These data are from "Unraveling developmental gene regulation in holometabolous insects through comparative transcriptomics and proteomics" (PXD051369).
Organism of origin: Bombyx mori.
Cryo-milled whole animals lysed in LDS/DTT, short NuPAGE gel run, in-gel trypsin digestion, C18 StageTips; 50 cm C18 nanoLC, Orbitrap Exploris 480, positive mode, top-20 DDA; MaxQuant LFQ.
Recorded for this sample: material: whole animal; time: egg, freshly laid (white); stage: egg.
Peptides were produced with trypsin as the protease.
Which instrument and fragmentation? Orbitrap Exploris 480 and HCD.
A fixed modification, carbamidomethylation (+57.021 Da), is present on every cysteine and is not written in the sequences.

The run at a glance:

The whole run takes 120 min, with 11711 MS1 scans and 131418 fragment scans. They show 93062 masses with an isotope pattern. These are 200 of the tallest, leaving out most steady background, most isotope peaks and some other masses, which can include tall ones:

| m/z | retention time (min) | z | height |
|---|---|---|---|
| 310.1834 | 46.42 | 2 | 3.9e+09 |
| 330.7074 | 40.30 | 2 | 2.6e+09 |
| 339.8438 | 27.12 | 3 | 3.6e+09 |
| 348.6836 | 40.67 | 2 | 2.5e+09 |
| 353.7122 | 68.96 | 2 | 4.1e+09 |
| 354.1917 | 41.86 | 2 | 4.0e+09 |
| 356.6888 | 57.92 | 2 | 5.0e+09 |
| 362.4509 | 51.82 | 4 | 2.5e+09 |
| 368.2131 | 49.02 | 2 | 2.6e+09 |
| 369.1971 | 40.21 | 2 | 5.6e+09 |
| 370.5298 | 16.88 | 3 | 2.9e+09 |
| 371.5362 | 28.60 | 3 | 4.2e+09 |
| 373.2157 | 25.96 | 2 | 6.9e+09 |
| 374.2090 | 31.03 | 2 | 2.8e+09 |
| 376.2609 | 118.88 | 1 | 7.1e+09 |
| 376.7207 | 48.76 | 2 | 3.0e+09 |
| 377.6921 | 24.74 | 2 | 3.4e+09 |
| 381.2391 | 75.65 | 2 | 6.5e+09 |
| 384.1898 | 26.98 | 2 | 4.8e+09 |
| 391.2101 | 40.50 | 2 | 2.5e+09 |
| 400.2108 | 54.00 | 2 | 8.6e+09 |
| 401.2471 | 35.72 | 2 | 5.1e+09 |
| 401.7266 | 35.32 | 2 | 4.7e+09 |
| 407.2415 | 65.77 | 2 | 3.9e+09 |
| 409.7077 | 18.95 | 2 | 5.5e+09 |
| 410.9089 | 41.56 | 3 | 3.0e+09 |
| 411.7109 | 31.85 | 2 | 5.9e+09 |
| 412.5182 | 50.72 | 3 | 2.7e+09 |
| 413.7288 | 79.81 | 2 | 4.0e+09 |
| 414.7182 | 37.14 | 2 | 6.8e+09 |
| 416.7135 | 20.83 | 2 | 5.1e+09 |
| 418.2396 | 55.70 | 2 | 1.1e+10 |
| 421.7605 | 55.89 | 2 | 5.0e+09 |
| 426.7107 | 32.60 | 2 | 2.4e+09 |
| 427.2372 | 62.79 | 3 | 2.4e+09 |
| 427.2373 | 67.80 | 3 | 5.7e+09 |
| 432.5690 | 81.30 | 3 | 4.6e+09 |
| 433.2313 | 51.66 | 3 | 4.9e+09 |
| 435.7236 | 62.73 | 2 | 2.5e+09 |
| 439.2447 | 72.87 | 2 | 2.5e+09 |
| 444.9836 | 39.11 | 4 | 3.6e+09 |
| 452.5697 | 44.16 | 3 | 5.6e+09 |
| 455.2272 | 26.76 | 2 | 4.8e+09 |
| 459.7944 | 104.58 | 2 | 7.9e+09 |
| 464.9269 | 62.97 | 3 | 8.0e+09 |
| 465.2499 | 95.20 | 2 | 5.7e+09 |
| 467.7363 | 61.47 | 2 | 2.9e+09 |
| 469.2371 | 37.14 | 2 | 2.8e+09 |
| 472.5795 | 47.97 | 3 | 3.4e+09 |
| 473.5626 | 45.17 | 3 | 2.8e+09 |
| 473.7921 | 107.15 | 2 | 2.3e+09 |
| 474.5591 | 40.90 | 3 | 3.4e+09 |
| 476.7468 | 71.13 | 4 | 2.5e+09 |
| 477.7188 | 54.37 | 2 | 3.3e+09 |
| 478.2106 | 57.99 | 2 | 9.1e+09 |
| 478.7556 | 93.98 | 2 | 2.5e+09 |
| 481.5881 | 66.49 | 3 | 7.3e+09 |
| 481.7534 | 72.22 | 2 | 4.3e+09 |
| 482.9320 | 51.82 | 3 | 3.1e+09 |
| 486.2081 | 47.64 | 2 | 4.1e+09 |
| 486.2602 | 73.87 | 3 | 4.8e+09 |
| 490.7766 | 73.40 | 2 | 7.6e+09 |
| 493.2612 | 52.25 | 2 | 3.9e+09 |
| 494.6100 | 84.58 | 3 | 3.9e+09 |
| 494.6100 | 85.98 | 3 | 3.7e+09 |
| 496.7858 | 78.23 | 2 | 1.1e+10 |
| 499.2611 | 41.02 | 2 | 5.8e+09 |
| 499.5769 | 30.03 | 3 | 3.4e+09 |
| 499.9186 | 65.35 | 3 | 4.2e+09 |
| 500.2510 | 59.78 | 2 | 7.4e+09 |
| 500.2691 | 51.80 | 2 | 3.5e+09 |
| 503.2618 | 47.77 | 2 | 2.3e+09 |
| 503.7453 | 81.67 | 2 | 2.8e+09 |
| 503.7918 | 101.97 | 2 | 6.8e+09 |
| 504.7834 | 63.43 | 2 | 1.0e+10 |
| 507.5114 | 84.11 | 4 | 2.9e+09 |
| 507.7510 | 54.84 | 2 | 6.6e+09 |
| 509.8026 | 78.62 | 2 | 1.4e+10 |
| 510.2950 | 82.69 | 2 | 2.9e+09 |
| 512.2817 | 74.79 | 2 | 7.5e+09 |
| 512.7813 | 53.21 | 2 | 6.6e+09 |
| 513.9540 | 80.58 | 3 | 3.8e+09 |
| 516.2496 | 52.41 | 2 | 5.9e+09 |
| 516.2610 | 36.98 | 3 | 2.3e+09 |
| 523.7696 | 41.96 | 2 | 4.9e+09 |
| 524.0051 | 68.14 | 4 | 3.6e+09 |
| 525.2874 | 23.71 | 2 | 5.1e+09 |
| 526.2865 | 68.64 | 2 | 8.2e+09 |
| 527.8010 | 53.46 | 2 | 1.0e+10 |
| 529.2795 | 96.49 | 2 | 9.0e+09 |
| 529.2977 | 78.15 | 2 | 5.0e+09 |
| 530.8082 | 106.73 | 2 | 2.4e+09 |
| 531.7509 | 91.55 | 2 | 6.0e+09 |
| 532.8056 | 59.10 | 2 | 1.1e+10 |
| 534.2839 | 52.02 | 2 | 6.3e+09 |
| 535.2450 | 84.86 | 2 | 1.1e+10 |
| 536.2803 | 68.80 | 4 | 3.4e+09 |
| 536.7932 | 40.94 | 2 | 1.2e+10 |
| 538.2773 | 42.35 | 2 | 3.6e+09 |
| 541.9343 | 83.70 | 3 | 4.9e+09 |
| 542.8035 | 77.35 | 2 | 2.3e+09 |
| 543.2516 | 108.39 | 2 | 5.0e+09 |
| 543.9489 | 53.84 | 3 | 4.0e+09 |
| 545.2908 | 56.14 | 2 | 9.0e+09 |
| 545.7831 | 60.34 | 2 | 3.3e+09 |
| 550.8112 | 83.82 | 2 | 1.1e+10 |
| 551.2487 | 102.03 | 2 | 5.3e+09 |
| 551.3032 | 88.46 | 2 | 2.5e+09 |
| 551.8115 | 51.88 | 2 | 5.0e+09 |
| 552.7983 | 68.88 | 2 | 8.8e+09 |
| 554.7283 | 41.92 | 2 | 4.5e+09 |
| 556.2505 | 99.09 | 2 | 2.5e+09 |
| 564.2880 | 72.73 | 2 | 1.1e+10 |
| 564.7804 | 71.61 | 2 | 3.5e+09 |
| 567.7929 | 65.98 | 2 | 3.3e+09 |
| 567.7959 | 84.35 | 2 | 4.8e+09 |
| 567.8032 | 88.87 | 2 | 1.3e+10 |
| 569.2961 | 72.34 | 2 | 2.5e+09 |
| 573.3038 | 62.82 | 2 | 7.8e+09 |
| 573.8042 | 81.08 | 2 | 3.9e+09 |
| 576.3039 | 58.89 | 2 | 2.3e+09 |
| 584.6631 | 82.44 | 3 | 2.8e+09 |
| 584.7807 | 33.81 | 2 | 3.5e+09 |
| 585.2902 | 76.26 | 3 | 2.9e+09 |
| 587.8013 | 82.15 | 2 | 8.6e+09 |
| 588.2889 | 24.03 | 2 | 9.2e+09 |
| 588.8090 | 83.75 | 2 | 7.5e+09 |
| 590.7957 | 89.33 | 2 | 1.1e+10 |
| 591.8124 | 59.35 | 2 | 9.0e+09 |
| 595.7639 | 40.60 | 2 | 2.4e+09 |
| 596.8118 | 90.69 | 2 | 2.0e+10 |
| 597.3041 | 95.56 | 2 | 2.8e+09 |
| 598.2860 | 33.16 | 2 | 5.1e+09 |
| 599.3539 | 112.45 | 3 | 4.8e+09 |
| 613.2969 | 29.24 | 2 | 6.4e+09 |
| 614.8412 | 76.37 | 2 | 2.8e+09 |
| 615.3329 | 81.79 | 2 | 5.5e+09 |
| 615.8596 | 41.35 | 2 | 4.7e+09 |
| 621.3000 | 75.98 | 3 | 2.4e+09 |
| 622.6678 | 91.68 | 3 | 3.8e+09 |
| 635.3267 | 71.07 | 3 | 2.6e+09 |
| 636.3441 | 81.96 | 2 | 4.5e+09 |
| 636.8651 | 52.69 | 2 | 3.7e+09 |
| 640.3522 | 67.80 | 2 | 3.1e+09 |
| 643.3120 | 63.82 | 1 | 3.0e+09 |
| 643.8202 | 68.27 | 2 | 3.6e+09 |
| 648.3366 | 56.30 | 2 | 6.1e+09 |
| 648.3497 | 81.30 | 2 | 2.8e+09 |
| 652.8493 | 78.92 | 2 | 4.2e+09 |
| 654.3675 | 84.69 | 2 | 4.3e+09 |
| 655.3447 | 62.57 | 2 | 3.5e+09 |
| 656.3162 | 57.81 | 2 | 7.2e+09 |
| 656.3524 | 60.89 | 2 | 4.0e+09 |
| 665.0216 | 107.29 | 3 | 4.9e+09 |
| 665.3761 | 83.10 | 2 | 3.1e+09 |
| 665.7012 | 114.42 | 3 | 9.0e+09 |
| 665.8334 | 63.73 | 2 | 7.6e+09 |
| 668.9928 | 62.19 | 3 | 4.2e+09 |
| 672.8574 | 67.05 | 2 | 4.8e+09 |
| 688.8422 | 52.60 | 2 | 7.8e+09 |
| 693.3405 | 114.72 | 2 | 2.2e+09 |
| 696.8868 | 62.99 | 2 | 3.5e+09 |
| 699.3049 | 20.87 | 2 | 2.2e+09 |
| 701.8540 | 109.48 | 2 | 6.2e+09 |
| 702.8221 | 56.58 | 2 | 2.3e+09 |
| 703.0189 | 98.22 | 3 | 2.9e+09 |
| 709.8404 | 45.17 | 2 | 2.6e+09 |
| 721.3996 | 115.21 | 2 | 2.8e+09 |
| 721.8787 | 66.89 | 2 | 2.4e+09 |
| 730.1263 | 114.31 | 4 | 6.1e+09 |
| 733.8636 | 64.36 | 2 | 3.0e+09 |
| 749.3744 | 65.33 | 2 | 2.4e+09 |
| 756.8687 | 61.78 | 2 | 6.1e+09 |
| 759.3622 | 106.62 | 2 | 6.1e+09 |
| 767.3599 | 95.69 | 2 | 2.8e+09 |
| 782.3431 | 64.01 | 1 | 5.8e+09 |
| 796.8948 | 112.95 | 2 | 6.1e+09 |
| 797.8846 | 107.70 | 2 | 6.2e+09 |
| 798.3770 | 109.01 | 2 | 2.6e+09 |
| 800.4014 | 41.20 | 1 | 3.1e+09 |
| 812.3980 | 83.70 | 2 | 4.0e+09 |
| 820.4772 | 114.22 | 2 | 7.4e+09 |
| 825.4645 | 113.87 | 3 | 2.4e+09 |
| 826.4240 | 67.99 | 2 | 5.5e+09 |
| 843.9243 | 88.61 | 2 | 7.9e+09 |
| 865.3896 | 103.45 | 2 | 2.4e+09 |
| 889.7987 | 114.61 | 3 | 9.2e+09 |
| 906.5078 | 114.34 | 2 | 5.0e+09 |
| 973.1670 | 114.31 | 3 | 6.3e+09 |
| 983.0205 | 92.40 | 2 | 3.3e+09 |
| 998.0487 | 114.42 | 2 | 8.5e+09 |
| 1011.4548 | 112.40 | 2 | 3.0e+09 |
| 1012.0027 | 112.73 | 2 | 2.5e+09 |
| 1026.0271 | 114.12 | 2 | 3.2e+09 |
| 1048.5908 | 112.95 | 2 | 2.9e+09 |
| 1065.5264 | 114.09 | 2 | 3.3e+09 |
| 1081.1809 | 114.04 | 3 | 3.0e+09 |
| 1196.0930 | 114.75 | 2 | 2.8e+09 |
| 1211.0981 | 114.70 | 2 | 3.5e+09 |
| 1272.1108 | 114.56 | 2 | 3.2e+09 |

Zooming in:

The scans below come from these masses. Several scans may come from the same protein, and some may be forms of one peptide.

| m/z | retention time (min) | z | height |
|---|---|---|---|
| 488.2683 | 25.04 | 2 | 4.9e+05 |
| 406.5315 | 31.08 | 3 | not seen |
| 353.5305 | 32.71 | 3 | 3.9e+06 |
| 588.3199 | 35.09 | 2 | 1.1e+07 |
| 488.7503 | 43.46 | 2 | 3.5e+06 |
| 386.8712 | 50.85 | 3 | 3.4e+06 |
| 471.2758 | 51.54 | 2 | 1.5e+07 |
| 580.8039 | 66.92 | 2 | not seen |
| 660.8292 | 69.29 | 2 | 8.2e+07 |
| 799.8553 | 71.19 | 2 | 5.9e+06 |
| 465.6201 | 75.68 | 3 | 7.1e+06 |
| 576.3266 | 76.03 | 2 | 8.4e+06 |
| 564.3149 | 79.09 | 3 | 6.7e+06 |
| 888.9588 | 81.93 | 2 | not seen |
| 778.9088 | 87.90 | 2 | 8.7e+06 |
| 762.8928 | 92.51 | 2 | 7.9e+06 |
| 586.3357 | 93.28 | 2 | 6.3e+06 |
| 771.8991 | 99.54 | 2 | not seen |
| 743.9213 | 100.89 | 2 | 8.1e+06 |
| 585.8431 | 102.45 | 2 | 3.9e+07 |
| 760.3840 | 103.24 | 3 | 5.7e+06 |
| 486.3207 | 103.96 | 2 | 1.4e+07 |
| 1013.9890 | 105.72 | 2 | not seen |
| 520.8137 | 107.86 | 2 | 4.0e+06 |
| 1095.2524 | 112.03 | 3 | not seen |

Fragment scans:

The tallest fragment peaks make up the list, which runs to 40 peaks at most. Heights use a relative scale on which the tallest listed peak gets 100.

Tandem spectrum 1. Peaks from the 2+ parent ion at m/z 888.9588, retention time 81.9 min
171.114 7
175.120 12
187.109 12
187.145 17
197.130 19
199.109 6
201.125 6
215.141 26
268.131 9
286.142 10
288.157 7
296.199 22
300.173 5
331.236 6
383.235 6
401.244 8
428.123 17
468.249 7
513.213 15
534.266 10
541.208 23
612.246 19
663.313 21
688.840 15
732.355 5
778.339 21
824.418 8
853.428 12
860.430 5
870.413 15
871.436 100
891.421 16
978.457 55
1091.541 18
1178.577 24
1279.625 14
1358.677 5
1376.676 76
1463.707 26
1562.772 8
Candidate: LTVSPTSLSIDEGQSSR
Confidence in the match: very high
Alternative assignments: n/a
Peak assignments: 171.114 [internal PT-CO], 175.120 [y1], 187.109 [internal VS], 187.145 [a2], 197.130 [b2-H2O], 199.109 [internal PT], 201.125 [internal TV], 215.141 [b2], 268.131 [internal SPT-H2O], 286.142 [internal SPT], 288.157 [internal TVS], 296.199 [b3-H2O], 383.235 [b4-H2O], 401.244 [b4], 534.266 [y5], 663.313 [y6], 688.840 [y13^2], 732.355 [y14^2], 778.339 [y7], 891.421 [y8], 978.457 [y9], 1091.541 [y10], 1178.577 [y11], 1279.625 [y12], 1358.677 [y13-H2O], 1376.676 [y13], 1463.707 [y14], 1562.772 [y15]

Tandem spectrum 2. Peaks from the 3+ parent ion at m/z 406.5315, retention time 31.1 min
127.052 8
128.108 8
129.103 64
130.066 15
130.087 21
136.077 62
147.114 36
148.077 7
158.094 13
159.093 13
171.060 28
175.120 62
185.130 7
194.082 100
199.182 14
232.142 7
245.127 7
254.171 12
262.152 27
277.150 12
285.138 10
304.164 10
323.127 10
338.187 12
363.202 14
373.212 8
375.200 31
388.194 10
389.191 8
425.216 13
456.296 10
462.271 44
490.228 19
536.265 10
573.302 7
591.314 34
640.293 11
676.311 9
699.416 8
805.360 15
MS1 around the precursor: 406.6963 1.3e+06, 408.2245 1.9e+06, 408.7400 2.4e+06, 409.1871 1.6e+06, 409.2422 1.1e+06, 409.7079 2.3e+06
Candidate: FHKEWDAER
Confidence in the match: very high
Alternative assignments: n/a
Peak assignments: 158.094 [y1-NH3], 159.093 [W immonium], 175.120 [y1], 285.138 [b2], 304.164 [y2], 375.200 [y3], 490.228 [y4], 676.311 [y5], 805.360 [y6]

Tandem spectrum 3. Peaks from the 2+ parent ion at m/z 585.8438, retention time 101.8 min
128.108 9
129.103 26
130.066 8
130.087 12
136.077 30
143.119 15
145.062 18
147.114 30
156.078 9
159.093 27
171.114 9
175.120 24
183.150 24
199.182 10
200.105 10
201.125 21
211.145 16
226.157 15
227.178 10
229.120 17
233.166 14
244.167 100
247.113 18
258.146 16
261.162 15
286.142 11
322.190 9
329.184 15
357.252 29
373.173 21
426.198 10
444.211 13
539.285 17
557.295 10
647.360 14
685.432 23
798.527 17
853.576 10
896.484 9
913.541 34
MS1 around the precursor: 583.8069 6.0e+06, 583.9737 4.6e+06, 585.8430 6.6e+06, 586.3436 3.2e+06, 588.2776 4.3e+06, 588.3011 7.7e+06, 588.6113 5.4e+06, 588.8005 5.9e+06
Candidate: SGLDLNTILPK
Confidence in the match: very high
Alternative assignments: n/a
Peak assignments: 129.103 [y1-H2O], 130.087 [y1-NH3], 145.062 [b2], 147.114 [y1], 226.157 [y2-H2O], 244.167 [y2], 258.146 [b3], 286.142 [internal GLD], 329.184 [internal LNT], 357.252 [y3], 373.173 [b4], 444.211 [internal DLNT], 685.432 [y6], 913.541 [y8]

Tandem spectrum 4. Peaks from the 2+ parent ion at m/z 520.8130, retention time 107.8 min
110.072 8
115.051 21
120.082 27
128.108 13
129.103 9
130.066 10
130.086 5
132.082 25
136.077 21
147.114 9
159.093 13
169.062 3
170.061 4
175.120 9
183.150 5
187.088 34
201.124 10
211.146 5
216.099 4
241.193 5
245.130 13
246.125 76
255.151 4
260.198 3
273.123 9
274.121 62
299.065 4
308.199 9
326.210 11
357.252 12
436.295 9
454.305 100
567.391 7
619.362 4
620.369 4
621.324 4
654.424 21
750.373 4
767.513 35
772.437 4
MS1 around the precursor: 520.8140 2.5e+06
Candidate: SWLSLPPLK
Confidence in the match: very high
Alternative assignments: n/a
Peak assignments: 129.103 [y1-H2O], 130.086 [y1-NH3], 147.114 [y1], 159.093 [W immonium], 183.150 [internal LP-CO], 201.124 [internal LS], 211.146 [internal LP], 246.125 [a2], 260.198 [y2], 274.121 [b2], 308.199 [internal LPP], 357.252 [y3], 436.295 [y4-H2O], 454.305 [y4], 567.391 [y5], 654.424 [y6], 767.513 [y7]

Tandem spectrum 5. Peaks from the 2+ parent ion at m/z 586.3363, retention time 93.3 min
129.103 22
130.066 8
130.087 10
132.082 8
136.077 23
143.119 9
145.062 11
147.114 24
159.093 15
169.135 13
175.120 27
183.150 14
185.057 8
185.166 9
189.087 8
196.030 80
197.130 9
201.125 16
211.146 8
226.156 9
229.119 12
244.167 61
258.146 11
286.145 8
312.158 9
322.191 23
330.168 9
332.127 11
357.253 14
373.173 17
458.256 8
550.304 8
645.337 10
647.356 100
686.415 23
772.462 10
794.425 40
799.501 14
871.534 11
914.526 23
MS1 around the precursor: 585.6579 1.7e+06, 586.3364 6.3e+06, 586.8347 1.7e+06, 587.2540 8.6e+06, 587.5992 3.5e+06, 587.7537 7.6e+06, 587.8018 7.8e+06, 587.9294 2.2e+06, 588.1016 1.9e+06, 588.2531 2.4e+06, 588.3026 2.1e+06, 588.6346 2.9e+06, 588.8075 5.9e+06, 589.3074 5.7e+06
Against scan 3, this peptide measures about 0.99 Da heavier. Recurring here: scan 3's b2, b3, b4, y1, y2 and y3. Moved by the same mass: scan 3's y6 to 686.415, y8 to 914.526.
Candidate: SGLDLN[+0.9840]TILPK
Confidence in the match: high
Alternative assignments: n/a
Peak assignments: 129.103 [y1-H2O], 130.087 [y1-NH3], 145.062 [b2], 147.114 [y1], 226.156 [y2-H2O], 244.167 [y2], 258.146 [b3], 312.158 [internal LN[+0.9840]T-H2O], 330.168 [internal LN[+0.9840]T], 357.253 [y3], 373.173 [b4], 686.415 [y6], 799.501 [y7], 914.526 [y8]

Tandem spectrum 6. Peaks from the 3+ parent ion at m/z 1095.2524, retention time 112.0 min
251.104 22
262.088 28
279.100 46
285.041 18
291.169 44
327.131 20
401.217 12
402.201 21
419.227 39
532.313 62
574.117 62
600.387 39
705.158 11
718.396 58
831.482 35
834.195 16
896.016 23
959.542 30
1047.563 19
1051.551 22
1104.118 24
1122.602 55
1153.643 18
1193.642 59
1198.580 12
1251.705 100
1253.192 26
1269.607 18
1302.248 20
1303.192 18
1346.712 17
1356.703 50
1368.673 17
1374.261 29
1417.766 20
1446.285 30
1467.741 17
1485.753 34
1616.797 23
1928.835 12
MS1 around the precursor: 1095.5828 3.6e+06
Candidate: YDLGSGSTPVVLTSDRPLPANQWIDIQIAR as its M+1 isotope
Confidence in the match: high
Alternative assignments: n/a
Peak assignments: 251.104 [a2], 279.100 [b2], 600.387 [y5], 896.016 [y15^2], 1047.563 [y18^2], 1104.118 [y19^2], 1153.643 [y20^2], 1251.705 [y22^2], 1374.261 [y25^2], 1417.766 [y26^2], 1446.285 [y27^2]

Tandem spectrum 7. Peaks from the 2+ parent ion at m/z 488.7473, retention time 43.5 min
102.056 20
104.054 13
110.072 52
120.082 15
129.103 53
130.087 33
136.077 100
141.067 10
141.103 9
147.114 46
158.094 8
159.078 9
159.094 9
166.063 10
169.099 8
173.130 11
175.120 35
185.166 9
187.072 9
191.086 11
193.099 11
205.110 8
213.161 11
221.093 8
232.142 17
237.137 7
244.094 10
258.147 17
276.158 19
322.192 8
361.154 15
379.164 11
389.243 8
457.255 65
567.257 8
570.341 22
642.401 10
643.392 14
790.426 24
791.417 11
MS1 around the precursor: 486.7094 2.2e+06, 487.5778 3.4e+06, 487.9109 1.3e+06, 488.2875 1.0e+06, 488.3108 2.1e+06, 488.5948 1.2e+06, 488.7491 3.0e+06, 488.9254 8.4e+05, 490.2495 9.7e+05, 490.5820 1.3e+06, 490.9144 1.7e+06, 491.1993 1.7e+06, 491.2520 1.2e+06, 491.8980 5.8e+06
Candidate: ADGYLPQGR
Confidence in the match: very high
Alternative assignments: n/a
Peak assignments: 136.077 [Y immonium], 158.094 [y1-NH3], 159.078 [a2], 175.120 [y1], 187.072 [b2], 232.142 [y2], 244.094 [b3], 457.255 [y4], 570.341 [y5], 790.426 [y7]

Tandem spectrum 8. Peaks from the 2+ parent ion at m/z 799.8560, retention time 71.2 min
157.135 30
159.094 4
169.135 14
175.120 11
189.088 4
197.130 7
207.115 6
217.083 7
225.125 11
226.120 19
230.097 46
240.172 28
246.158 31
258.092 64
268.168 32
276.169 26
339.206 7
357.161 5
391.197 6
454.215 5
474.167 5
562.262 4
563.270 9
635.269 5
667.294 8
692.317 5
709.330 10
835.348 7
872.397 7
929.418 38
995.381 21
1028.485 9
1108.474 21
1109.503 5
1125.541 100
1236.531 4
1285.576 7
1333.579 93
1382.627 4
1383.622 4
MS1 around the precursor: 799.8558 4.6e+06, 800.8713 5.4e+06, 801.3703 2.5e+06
Candidate: TDPCPVGYFNSDAR
Confidence in the match: very high
Alternative assignments: n/a
Peak assignments: 175.120 [y1], 189.088 [a2], 217.083 [b2], 246.158 [y2], 357.161 [internal CPV], 454.215 [internal PCPV], 474.167 [b4], 562.262 [y5], 563.270 [y10^2], 709.330 [y6], 872.397 [y7], 929.418 [y8], 1028.485 [y9], 1125.541 [y10], 1285.576 [y11], 1382.627 [y12], 1383.622 [y12 iso1]

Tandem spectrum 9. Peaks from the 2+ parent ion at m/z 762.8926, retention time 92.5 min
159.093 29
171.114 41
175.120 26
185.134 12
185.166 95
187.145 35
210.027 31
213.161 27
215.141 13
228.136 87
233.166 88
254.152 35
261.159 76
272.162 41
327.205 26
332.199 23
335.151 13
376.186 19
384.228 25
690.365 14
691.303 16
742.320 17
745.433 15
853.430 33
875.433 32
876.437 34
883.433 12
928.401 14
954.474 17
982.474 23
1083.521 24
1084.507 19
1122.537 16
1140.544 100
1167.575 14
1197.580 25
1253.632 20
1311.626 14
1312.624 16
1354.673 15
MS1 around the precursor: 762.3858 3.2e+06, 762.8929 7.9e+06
Candidate: AVTLGTEYELICR
Confidence in the match: very high
Alternative assignments: n/a
Peak assignments: 171.114 [b2], 175.120 [y1], 254.152 [b3-H2O], 272.162 [b3], 335.151 [y2], 690.365 [y5], 853.430 [y6], 982.474 [y7], 1083.521 [y8], 1122.537 [y9-H2O], 1140.544 [y9], 1253.632 [y10], 1354.673 [y11]

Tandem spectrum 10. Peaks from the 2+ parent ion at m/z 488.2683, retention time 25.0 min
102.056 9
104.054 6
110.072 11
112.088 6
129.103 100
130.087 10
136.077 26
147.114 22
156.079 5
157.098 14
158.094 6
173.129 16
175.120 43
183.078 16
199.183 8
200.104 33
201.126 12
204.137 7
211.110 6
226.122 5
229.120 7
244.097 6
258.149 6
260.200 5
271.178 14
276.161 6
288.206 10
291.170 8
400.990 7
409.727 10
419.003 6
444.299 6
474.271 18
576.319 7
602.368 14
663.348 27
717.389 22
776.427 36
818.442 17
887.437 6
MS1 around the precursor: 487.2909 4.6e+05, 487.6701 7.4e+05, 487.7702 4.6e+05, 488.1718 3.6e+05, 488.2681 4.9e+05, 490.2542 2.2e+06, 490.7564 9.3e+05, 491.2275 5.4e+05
Candidate: GVTDKGELR as its M+1 isotope
Confidence in the match: high
Alternative assignments: n/a
Peak assignments: 102.056 [E immonium], 112.088 [R-NH3 immonium], 129.103 [a2], 157.098 [b2], 158.094 [y1-NH3], 173.129 [internal VT-CO], 175.120 [y1], 201.126 [internal VT], 229.120 [y4-NH3^2], 258.149 [b3], 271.178 [y2-NH3], 288.206 [y2], 409.727 [y7^2], 474.271 [y4], 602.368 [y5], 717.389 [y6], 818.442 [y7]

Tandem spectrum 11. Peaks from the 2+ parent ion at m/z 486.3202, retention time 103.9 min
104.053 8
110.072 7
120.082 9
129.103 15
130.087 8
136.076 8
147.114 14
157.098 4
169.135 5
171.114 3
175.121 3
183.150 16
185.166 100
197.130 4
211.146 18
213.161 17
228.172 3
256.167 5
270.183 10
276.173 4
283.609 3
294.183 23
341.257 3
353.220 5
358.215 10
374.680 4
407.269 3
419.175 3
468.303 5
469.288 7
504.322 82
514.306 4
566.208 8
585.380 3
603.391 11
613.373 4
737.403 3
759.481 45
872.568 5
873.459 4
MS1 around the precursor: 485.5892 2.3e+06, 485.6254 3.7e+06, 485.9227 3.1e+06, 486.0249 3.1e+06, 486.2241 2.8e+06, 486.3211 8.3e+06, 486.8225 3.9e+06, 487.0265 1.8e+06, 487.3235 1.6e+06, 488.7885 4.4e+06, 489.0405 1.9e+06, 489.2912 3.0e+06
Candidate: VIGVVPLFK
Confidence in the match: very high
Alternative assignments: n/a
Peak assignments: 120.082 [F immonium], 129.103 [y1-H2O], 130.087 [y1-NH3], 147.114 [y1], 157.098 [internal GV], 169.135 [internal VP-CO], 171.114 [internal IG], 183.150 [internal PL-CO], 185.166 [a2], 197.130 [internal VP], 211.146 [internal PL], 213.161 [b2], 256.167 [internal GVV], 270.183 [b3], 276.173 [y2-H2O], 294.183 [y2], 353.220 [internal GVVP], 358.215 [internal PLF], 407.269 [y3], 504.322 [y4], 603.391 [y5], 759.481 [y7], 872.568 [y8]

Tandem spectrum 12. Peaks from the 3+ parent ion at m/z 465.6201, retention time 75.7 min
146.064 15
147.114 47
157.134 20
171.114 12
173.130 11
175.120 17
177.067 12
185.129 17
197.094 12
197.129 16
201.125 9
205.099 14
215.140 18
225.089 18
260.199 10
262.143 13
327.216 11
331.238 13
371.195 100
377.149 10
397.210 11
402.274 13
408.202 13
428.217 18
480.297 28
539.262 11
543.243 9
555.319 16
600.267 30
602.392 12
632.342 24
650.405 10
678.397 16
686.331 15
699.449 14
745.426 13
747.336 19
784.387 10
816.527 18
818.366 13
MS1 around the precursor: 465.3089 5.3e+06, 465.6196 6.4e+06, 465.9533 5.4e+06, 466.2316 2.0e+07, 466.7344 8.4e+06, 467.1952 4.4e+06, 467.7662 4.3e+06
Candidate: ELVRPTPSLAALK
Confidence in the match: very high
Alternative assignments: n/a
Peak assignments: 147.114 [y1], 215.140 [a2], 260.199 [y2], 331.238 [y3], 402.274 [y4], 480.297 [b4-H2O], 602.392 [y6], 678.397 [b6-H2O], 699.449 [y7]

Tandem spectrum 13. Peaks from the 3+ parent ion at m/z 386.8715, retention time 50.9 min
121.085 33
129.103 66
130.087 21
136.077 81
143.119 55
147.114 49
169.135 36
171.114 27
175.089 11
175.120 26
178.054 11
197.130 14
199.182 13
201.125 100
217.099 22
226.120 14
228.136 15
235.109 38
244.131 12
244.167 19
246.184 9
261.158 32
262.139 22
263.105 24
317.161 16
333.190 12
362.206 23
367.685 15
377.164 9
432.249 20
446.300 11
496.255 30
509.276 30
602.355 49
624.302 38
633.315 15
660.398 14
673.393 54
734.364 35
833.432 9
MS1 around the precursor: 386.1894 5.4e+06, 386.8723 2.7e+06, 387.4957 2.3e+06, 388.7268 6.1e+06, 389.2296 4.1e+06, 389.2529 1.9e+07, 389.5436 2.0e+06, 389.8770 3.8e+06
Candidate: DLPVTHYSAR
Confidence in the match: very high
Alternative assignments: n/a
Peak assignments: 136.077 [Y immonium], 175.120 [y1], 201.125 [a2], 317.161 [y5^2], 333.190 [y3], 367.685 [y6^2], 496.255 [y4], 633.315 [y5], 734.364 [y6], 833.432 [y7]

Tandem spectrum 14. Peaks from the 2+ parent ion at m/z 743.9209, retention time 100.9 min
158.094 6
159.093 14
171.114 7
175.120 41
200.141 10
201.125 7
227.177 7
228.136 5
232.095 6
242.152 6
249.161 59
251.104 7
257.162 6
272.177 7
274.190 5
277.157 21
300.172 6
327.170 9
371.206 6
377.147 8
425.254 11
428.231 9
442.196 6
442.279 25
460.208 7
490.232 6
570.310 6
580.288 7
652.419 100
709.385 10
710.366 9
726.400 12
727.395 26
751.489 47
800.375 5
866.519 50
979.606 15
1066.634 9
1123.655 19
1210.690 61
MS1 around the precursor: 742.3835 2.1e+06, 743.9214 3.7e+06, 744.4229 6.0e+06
Candidate: IYSGSIDVPIPAVR
Confidence in the match: very high
Alternative assignments: n/a
Peak assignments: 158.094 [y1-NH3], 171.114 [internal AV], 175.120 [y1], 201.125 [internal SI], 232.095 [internal SGS], 249.161 [a2], 251.104 [internal YS], 257.162 [y2-NH3], 274.190 [y2], 277.157 [b2], 425.254 [y4-NH3], 442.279 [y4], 490.232 [b5-H2O], 652.419 [y6], 751.489 [y7], 866.519 [y8], 979.606 [y9], 1066.634 [y10], 1123.655 [y11], 1210.690 [y12]

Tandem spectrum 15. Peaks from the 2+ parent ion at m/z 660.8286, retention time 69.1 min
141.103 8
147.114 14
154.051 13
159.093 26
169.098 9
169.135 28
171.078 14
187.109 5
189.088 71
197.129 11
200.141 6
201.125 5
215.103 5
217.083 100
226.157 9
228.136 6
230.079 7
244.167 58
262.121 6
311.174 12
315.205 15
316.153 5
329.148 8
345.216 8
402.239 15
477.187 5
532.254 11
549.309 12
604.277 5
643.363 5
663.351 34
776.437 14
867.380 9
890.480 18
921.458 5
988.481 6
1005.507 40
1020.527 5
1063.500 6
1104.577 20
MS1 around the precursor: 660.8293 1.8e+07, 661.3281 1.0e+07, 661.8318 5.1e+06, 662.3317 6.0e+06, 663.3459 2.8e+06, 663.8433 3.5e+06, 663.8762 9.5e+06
Candidate: SEVDNINFSAPK
Confidence in the match: very high
Alternative assignments: n/a
Peak assignments: 141.103 [internal AP-CO], 147.114 [y1], 169.098 [internal AP], 187.109 [internal VD-CO], 189.088 [a2], 200.141 [internal NI-CO], 215.103 [internal VD], 217.083 [b2], 226.157 [y2-H2O], 228.136 [internal NI], 230.079 [internal DN], 244.167 [y2], 262.121 [internal NF], 315.205 [y3], 316.153 [b3], 329.148 [internal VDN], 402.239 [y4], 549.309 [y5], 663.351 [y6], 776.437 [y7], 890.480 [y8], 988.481 [y9-NH3], 1005.507 [y9], 1104.577 [y10]

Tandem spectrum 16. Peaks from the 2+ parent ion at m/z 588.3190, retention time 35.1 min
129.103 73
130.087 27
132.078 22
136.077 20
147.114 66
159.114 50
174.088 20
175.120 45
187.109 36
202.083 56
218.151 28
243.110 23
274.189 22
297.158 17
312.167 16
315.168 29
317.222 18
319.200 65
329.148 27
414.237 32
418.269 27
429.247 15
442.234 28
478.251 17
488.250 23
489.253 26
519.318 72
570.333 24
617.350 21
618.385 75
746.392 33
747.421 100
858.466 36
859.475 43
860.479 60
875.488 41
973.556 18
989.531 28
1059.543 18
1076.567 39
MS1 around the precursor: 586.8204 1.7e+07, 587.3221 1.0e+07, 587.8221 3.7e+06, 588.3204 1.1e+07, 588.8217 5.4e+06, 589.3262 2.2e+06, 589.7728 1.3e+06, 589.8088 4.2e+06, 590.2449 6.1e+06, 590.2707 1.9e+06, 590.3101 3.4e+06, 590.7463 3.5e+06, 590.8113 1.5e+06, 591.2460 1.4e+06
Candidate: VSNQEVTVTAK
Confidence in the match: very high
Alternative assignments: n/a
Peak assignments: 129.103 [y1-H2O], 130.087 [y1-NH3], 147.114 [y1], 159.114 [a2], 174.088 [internal SN-CO], 187.109 [b2], 202.083 [internal SN], 218.151 [y2], 243.110 [internal NQ], 319.200 [y3], 418.269 [y4], 429.247 [y8-H2O^2], 519.318 [y5], 618.385 [y6], 858.466 [y8-NH3], 875.488 [y8], 989.531 [y9], 1059.543 [y10-NH3], 1076.567 [y10]

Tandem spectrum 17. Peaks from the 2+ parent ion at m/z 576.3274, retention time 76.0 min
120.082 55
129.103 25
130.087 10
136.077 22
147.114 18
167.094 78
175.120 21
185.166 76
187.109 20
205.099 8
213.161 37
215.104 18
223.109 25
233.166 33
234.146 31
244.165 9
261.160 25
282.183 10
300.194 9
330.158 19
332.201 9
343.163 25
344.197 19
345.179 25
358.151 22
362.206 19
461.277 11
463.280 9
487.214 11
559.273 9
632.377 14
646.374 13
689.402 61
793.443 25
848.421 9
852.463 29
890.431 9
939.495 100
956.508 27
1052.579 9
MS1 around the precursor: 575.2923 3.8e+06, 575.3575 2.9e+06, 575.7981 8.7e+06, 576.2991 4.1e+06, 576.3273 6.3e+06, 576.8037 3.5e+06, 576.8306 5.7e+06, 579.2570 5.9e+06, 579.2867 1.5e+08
Candidate: VLSYGGSLSIR
Confidence in the match: very high
Alternative assignments: n/a
Peak assignments: 136.077 [Y immonium], 175.120 [y1], 185.166 [a2], 213.161 [b2], 282.183 [b3-H2O], 300.194 [b3], 345.179 [internal GSLS], 632.377 [y6], 689.402 [y7], 852.463 [y8], 939.495 [y9], 1052.579 [y10]

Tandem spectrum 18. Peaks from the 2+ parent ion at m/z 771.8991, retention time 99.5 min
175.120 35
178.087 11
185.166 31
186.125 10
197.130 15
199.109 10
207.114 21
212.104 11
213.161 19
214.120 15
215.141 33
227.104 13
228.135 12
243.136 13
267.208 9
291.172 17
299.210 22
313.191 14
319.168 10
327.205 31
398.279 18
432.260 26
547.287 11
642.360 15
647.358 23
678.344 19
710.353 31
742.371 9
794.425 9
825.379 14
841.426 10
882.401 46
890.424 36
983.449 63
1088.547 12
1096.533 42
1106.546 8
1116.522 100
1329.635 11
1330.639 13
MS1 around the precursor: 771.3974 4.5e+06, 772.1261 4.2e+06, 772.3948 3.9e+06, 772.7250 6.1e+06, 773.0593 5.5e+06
Candidate: VLGGVPEPDVMWSR as its M+1 isotope
Confidence in the match: high
Alternative assignments: n/a
Peak assignments: 175.120 [y1], 185.166 [a2], 213.161 [b2], 214.120 [internal GGV], 228.135 [internal LGG], 299.210 [a4], 327.205 [b4], 678.344 [y5], 890.424 [y7], 1116.522 [y9], 1329.635 [y12], 1330.639 [y12 iso1]

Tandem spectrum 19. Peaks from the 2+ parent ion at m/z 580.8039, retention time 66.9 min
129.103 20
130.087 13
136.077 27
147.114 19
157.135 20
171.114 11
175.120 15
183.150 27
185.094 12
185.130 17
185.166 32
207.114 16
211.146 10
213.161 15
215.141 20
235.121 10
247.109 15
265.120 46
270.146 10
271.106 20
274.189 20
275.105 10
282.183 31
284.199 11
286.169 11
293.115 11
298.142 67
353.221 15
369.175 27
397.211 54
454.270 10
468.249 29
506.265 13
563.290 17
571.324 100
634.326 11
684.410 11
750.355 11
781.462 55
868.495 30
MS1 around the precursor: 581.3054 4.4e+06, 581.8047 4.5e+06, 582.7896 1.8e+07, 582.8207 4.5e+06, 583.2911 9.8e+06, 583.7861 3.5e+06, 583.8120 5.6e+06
Candidate: EYSPLPAEVR
Confidence in the match: very high
Alternative assignments: n/a
Peak assignments: 136.077 [Y immonium], 175.120 [y1], 265.120 [a2], 274.189 [y2], 275.105 [b2-H2O], 282.183 [internal LPA], 286.169 [y5^2], 293.115 [b2], 298.142 [internal PAE], 397.211 [internal PAEV], 571.324 [y5], 684.410 [y6], 781.462 [y7], 868.495 [y8]

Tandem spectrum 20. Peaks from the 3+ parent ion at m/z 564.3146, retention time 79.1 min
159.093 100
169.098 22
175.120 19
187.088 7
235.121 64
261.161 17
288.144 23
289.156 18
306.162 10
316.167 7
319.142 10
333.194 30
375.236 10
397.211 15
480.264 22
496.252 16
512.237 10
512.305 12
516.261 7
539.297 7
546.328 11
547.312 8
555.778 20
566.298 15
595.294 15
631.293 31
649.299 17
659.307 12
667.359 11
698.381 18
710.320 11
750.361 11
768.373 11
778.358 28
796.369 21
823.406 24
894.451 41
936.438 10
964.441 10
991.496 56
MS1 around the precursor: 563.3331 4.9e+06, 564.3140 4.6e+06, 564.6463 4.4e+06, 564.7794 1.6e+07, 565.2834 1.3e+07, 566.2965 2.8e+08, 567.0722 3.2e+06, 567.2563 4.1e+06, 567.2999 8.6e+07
Candidate: GDRPLQLNVWHSIR
Confidence in the match: high
Alternative assignments: n/a
Peak assignments: 159.093 [W immonium], 175.120 [y1], 375.236 [y3], 512.305 [y4], 539.297 [b5], 667.359 [b6], 698.381 [y5], 894.451 [y7-NH3]

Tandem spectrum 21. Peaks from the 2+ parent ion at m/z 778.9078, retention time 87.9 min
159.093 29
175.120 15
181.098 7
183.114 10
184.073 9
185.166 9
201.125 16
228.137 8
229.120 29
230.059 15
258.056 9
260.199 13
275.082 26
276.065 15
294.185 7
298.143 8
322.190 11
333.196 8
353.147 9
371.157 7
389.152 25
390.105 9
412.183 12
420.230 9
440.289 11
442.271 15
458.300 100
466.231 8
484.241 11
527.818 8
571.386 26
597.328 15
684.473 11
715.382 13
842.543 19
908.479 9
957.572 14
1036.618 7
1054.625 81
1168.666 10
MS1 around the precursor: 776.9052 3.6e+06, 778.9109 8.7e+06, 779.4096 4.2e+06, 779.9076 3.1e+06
Candidate: IDCNPDGTILPTIK
Confidence in the match: very high
Alternative assignments: n/a
Peak assignments: 201.125 [a2], 229.120 [b2], 260.199 [y2], 275.082 [internal CN], 276.065 [internal DC], 371.157 [internal PDGT], 389.152 [b3], 440.289 [y4-H2O], 458.300 [y4], 484.241 [internal PDGTI], 527.818 [y10^2], 571.386 [y5], 597.328 [internal PDGTIL], 684.473 [y6], 842.543 [y8], 957.572 [y9], 1036.618 [y10-H2O], 1054.625 [y10], 1168.666 [y11]

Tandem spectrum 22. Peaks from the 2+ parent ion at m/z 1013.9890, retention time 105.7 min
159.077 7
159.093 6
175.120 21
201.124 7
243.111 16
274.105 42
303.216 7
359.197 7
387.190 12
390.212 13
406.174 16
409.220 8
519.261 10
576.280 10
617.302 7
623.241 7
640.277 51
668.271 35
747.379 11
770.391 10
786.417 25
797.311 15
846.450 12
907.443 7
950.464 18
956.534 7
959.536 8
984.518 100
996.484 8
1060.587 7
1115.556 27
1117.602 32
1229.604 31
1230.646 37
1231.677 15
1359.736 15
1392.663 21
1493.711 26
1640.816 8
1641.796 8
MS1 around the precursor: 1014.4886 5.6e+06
Candidate: SADLFTYNMPTPLGEGGTR
Confidence in the match: very high
Alternative assignments: n/a
Peak assignments: 159.077 [b2], 175.120 [y1], 274.105 [b3], 359.197 [a4], 387.190 [b4], 390.212 [y4], 519.261 [y5], 576.280 [y6], 617.302 [b6-H2O], 786.417 [y8], 984.518 [y10], 1115.556 [y11], 1229.604 [y12], 1392.663 [y13], 1493.711 [y14]

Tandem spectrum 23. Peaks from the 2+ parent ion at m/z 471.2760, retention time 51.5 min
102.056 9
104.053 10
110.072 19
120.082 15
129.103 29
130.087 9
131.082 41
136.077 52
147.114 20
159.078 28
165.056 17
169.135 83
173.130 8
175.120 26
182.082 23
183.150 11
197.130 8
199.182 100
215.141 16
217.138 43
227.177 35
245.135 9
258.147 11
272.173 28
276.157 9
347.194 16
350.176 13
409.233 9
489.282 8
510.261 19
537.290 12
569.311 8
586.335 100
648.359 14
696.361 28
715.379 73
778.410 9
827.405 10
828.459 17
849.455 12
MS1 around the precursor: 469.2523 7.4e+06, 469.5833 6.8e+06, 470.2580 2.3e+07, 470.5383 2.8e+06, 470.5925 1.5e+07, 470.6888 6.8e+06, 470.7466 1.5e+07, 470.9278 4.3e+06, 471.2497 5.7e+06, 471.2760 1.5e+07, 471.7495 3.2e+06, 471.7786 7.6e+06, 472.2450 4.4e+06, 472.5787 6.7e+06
Candidate: IIEPSNIR
Confidence in the match: very high
Alternative assignments: n/a
Peak assignments: 102.056 [E immonium], 175.120 [y1], 199.182 [a2], 227.177 [b2], 489.282 [y4], 569.311 [y5-NH3], 586.335 [y5], 715.379 [y6], 828.459 [y7]
Apparently also in the isolation window: LMSVYAEK, 2+, precursor 470.75. Ions: 147.114 [y1], 245.135 [b2], 276.157 [y2], 347.194 [y3], 510.261 [y4], 696.361 [y6], 827.405 [y7]

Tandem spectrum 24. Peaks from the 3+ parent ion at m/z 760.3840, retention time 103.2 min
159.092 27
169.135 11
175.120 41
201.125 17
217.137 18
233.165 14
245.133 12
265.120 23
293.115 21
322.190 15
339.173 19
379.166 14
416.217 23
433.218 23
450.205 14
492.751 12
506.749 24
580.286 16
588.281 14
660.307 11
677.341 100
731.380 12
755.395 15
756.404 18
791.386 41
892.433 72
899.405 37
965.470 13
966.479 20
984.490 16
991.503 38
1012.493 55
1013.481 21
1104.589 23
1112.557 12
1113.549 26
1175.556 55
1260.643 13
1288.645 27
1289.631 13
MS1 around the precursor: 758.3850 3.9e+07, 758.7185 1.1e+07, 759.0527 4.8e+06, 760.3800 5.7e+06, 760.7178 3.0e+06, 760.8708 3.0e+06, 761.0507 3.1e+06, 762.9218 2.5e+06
Candidate: WERPDTNLYLVTNPFGGGSR
Confidence in the match: very high
Alternative assignments: n/a
Peak assignments: 159.092 [W immonium], 175.120 [y1], 201.125 [internal VT], 217.137 [internal PF-CO], 245.133 [internal PF], 339.173 [y7^2], 433.218 [y5], 450.205 [b7^2], 506.749 [b8^2], 580.286 [y6], 588.281 [b9^2], 677.341 [y7], 791.386 [y8], 892.433 [y9], 899.405 [b7], 984.490 [a8], 991.503 [y10], 1012.493 [b8], 1104.589 [y11], 1175.556 [b9], 1260.643 [a10], 1288.645 [b10]

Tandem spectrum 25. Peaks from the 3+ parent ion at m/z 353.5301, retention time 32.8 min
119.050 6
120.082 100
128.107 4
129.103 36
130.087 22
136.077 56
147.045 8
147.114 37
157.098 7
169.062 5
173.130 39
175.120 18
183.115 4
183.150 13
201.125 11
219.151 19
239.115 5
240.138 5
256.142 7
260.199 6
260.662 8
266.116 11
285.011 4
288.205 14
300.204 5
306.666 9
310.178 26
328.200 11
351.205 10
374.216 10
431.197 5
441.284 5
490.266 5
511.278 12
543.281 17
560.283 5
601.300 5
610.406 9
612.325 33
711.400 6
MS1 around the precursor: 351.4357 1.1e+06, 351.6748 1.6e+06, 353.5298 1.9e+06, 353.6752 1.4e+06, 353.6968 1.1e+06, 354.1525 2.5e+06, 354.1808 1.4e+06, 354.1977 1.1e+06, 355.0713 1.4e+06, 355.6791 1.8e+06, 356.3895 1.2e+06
Candidate: FVTVTHQAR
Confidence in the match: very high
Alternative assignments: n/a
Peak assignments: 120.082 [F immonium], 175.120 [y1], 219.151 [a2], 256.142 [y4^2], 306.666 [y5^2], 374.216 [y3], 511.278 [y4], 612.325 [y5], 711.400 [y6]

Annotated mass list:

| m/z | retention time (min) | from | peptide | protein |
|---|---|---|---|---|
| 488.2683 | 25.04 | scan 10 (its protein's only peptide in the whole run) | GVTDKGELR as its M+1 isotope | RRM domain-containing protein (A0A8R2APH0) (rests on one peptide) |
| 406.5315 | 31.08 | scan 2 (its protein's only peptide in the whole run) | FHKEWDAER | RRM domain-containing protein (A0A8R2APH0) (rests on one peptide) |
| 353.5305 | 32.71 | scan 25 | FVTVTHQAR | Hemolin (A0A8R2R804) |
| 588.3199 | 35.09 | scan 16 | VSNQEVTVTAK | Hemolin (A0A8R2R804) |
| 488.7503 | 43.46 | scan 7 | ADGYLPQGR | Hemolin (A0A8R2R804) |
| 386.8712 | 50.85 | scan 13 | DLPVTHYSAR | Hemolin (A0A8R2R804) |
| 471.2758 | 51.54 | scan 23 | IIEPSNIR | Hemolin (A0A8R2R804) |
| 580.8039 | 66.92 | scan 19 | EYSPLPAEVR | Hemolin (A0A8R2R804) |
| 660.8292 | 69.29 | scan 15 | SEVDNINFSAPK | Antichymotrypsin-1 (Q03383) |
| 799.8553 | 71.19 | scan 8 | TDPCPVGYFNSDAR | Hemolin (A0A8R2R804) |
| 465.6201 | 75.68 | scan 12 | ELVRPTPSLAALK | Hemolin (A0A8R2R804) |
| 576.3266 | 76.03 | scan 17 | VLSYGGSLSIR | Hemolin (A0A8R2R804) |
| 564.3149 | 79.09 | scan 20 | GDRPLQLNVWHSIR | Hemolin (A0A8R2R804) |
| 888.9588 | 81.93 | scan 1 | LTVSPTSLSIDEGQSSR | Hemolin (A0A8R2R804) |
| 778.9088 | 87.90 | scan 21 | IDCNPDGTILPTIK | Hemolin (A0A8R2R804) |
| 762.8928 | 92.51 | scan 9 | AVTLGTEYELICR | Hemolin (A0A8R2R804) |
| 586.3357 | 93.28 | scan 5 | SGLDLN[+0.9840]TILPK | Antichymotrypsin-1 (Q03383) |
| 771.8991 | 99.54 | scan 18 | VLGGVPEPDVMWSR as its M+1 isotope | Hemolin (A0A8R2R804) |
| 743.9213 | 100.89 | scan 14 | IYSGSIDVPIPAVR | Hemolin (A0A8R2R804) |
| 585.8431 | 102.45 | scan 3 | SGLDLNTILPK | Antichymotrypsin-1 (Q03383) |
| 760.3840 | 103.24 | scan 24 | WERPDTNLYLVTNPFGGGSR | Hemolin (A0A8R2R804) |
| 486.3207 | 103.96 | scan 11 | VIGVVPLFK | Hemolin (A0A8R2R804) |
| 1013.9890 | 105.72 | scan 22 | SADLFTYNMPTPLGEGGTR | Hemolin (A0A8R2R804) |
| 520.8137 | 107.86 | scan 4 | SWLSLPPLK | Hemolin (A0A8R2R804) |
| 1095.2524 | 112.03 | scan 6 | YDLGSGSTPVVLTSDRPLPANQWIDIQIAR as its M+1 isotope | Hemolin (A0A8R2R804) |

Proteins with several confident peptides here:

- Scans 1, 4, 6, 7, 8, 9, 11, 12, 13, 14, 16, 17, 18, 19, 20, 21, 22, 23, 24 and 25: 20 peptides of Hemolin (A0A8R2R804). These scans cover residues 1397-1410, 1429-1456, 1852-1865, 2220-2230, 2429-2436, 2465-2473, 2619-2635, 2732-2745, 2814-2840, 2936-2948, 3368-3387, 3435-3444, 3468-3477, 3500-3510, 3515-3523, 3526-3534, 3593-3606 and 3837-3866 of its 4228 residues.
- Scans 2 and 10: 2 peptides of RRM domain-containing protein (A0A8R2APH0). These scans cover residues 250-258 and 486-494 of its 514 residues.
- Scans 3, 5 and 15: 2 peptides of Antichymotrypsin-1 (Q03383). These scans cover residues 137-148 and 298-308 of its 400 residues.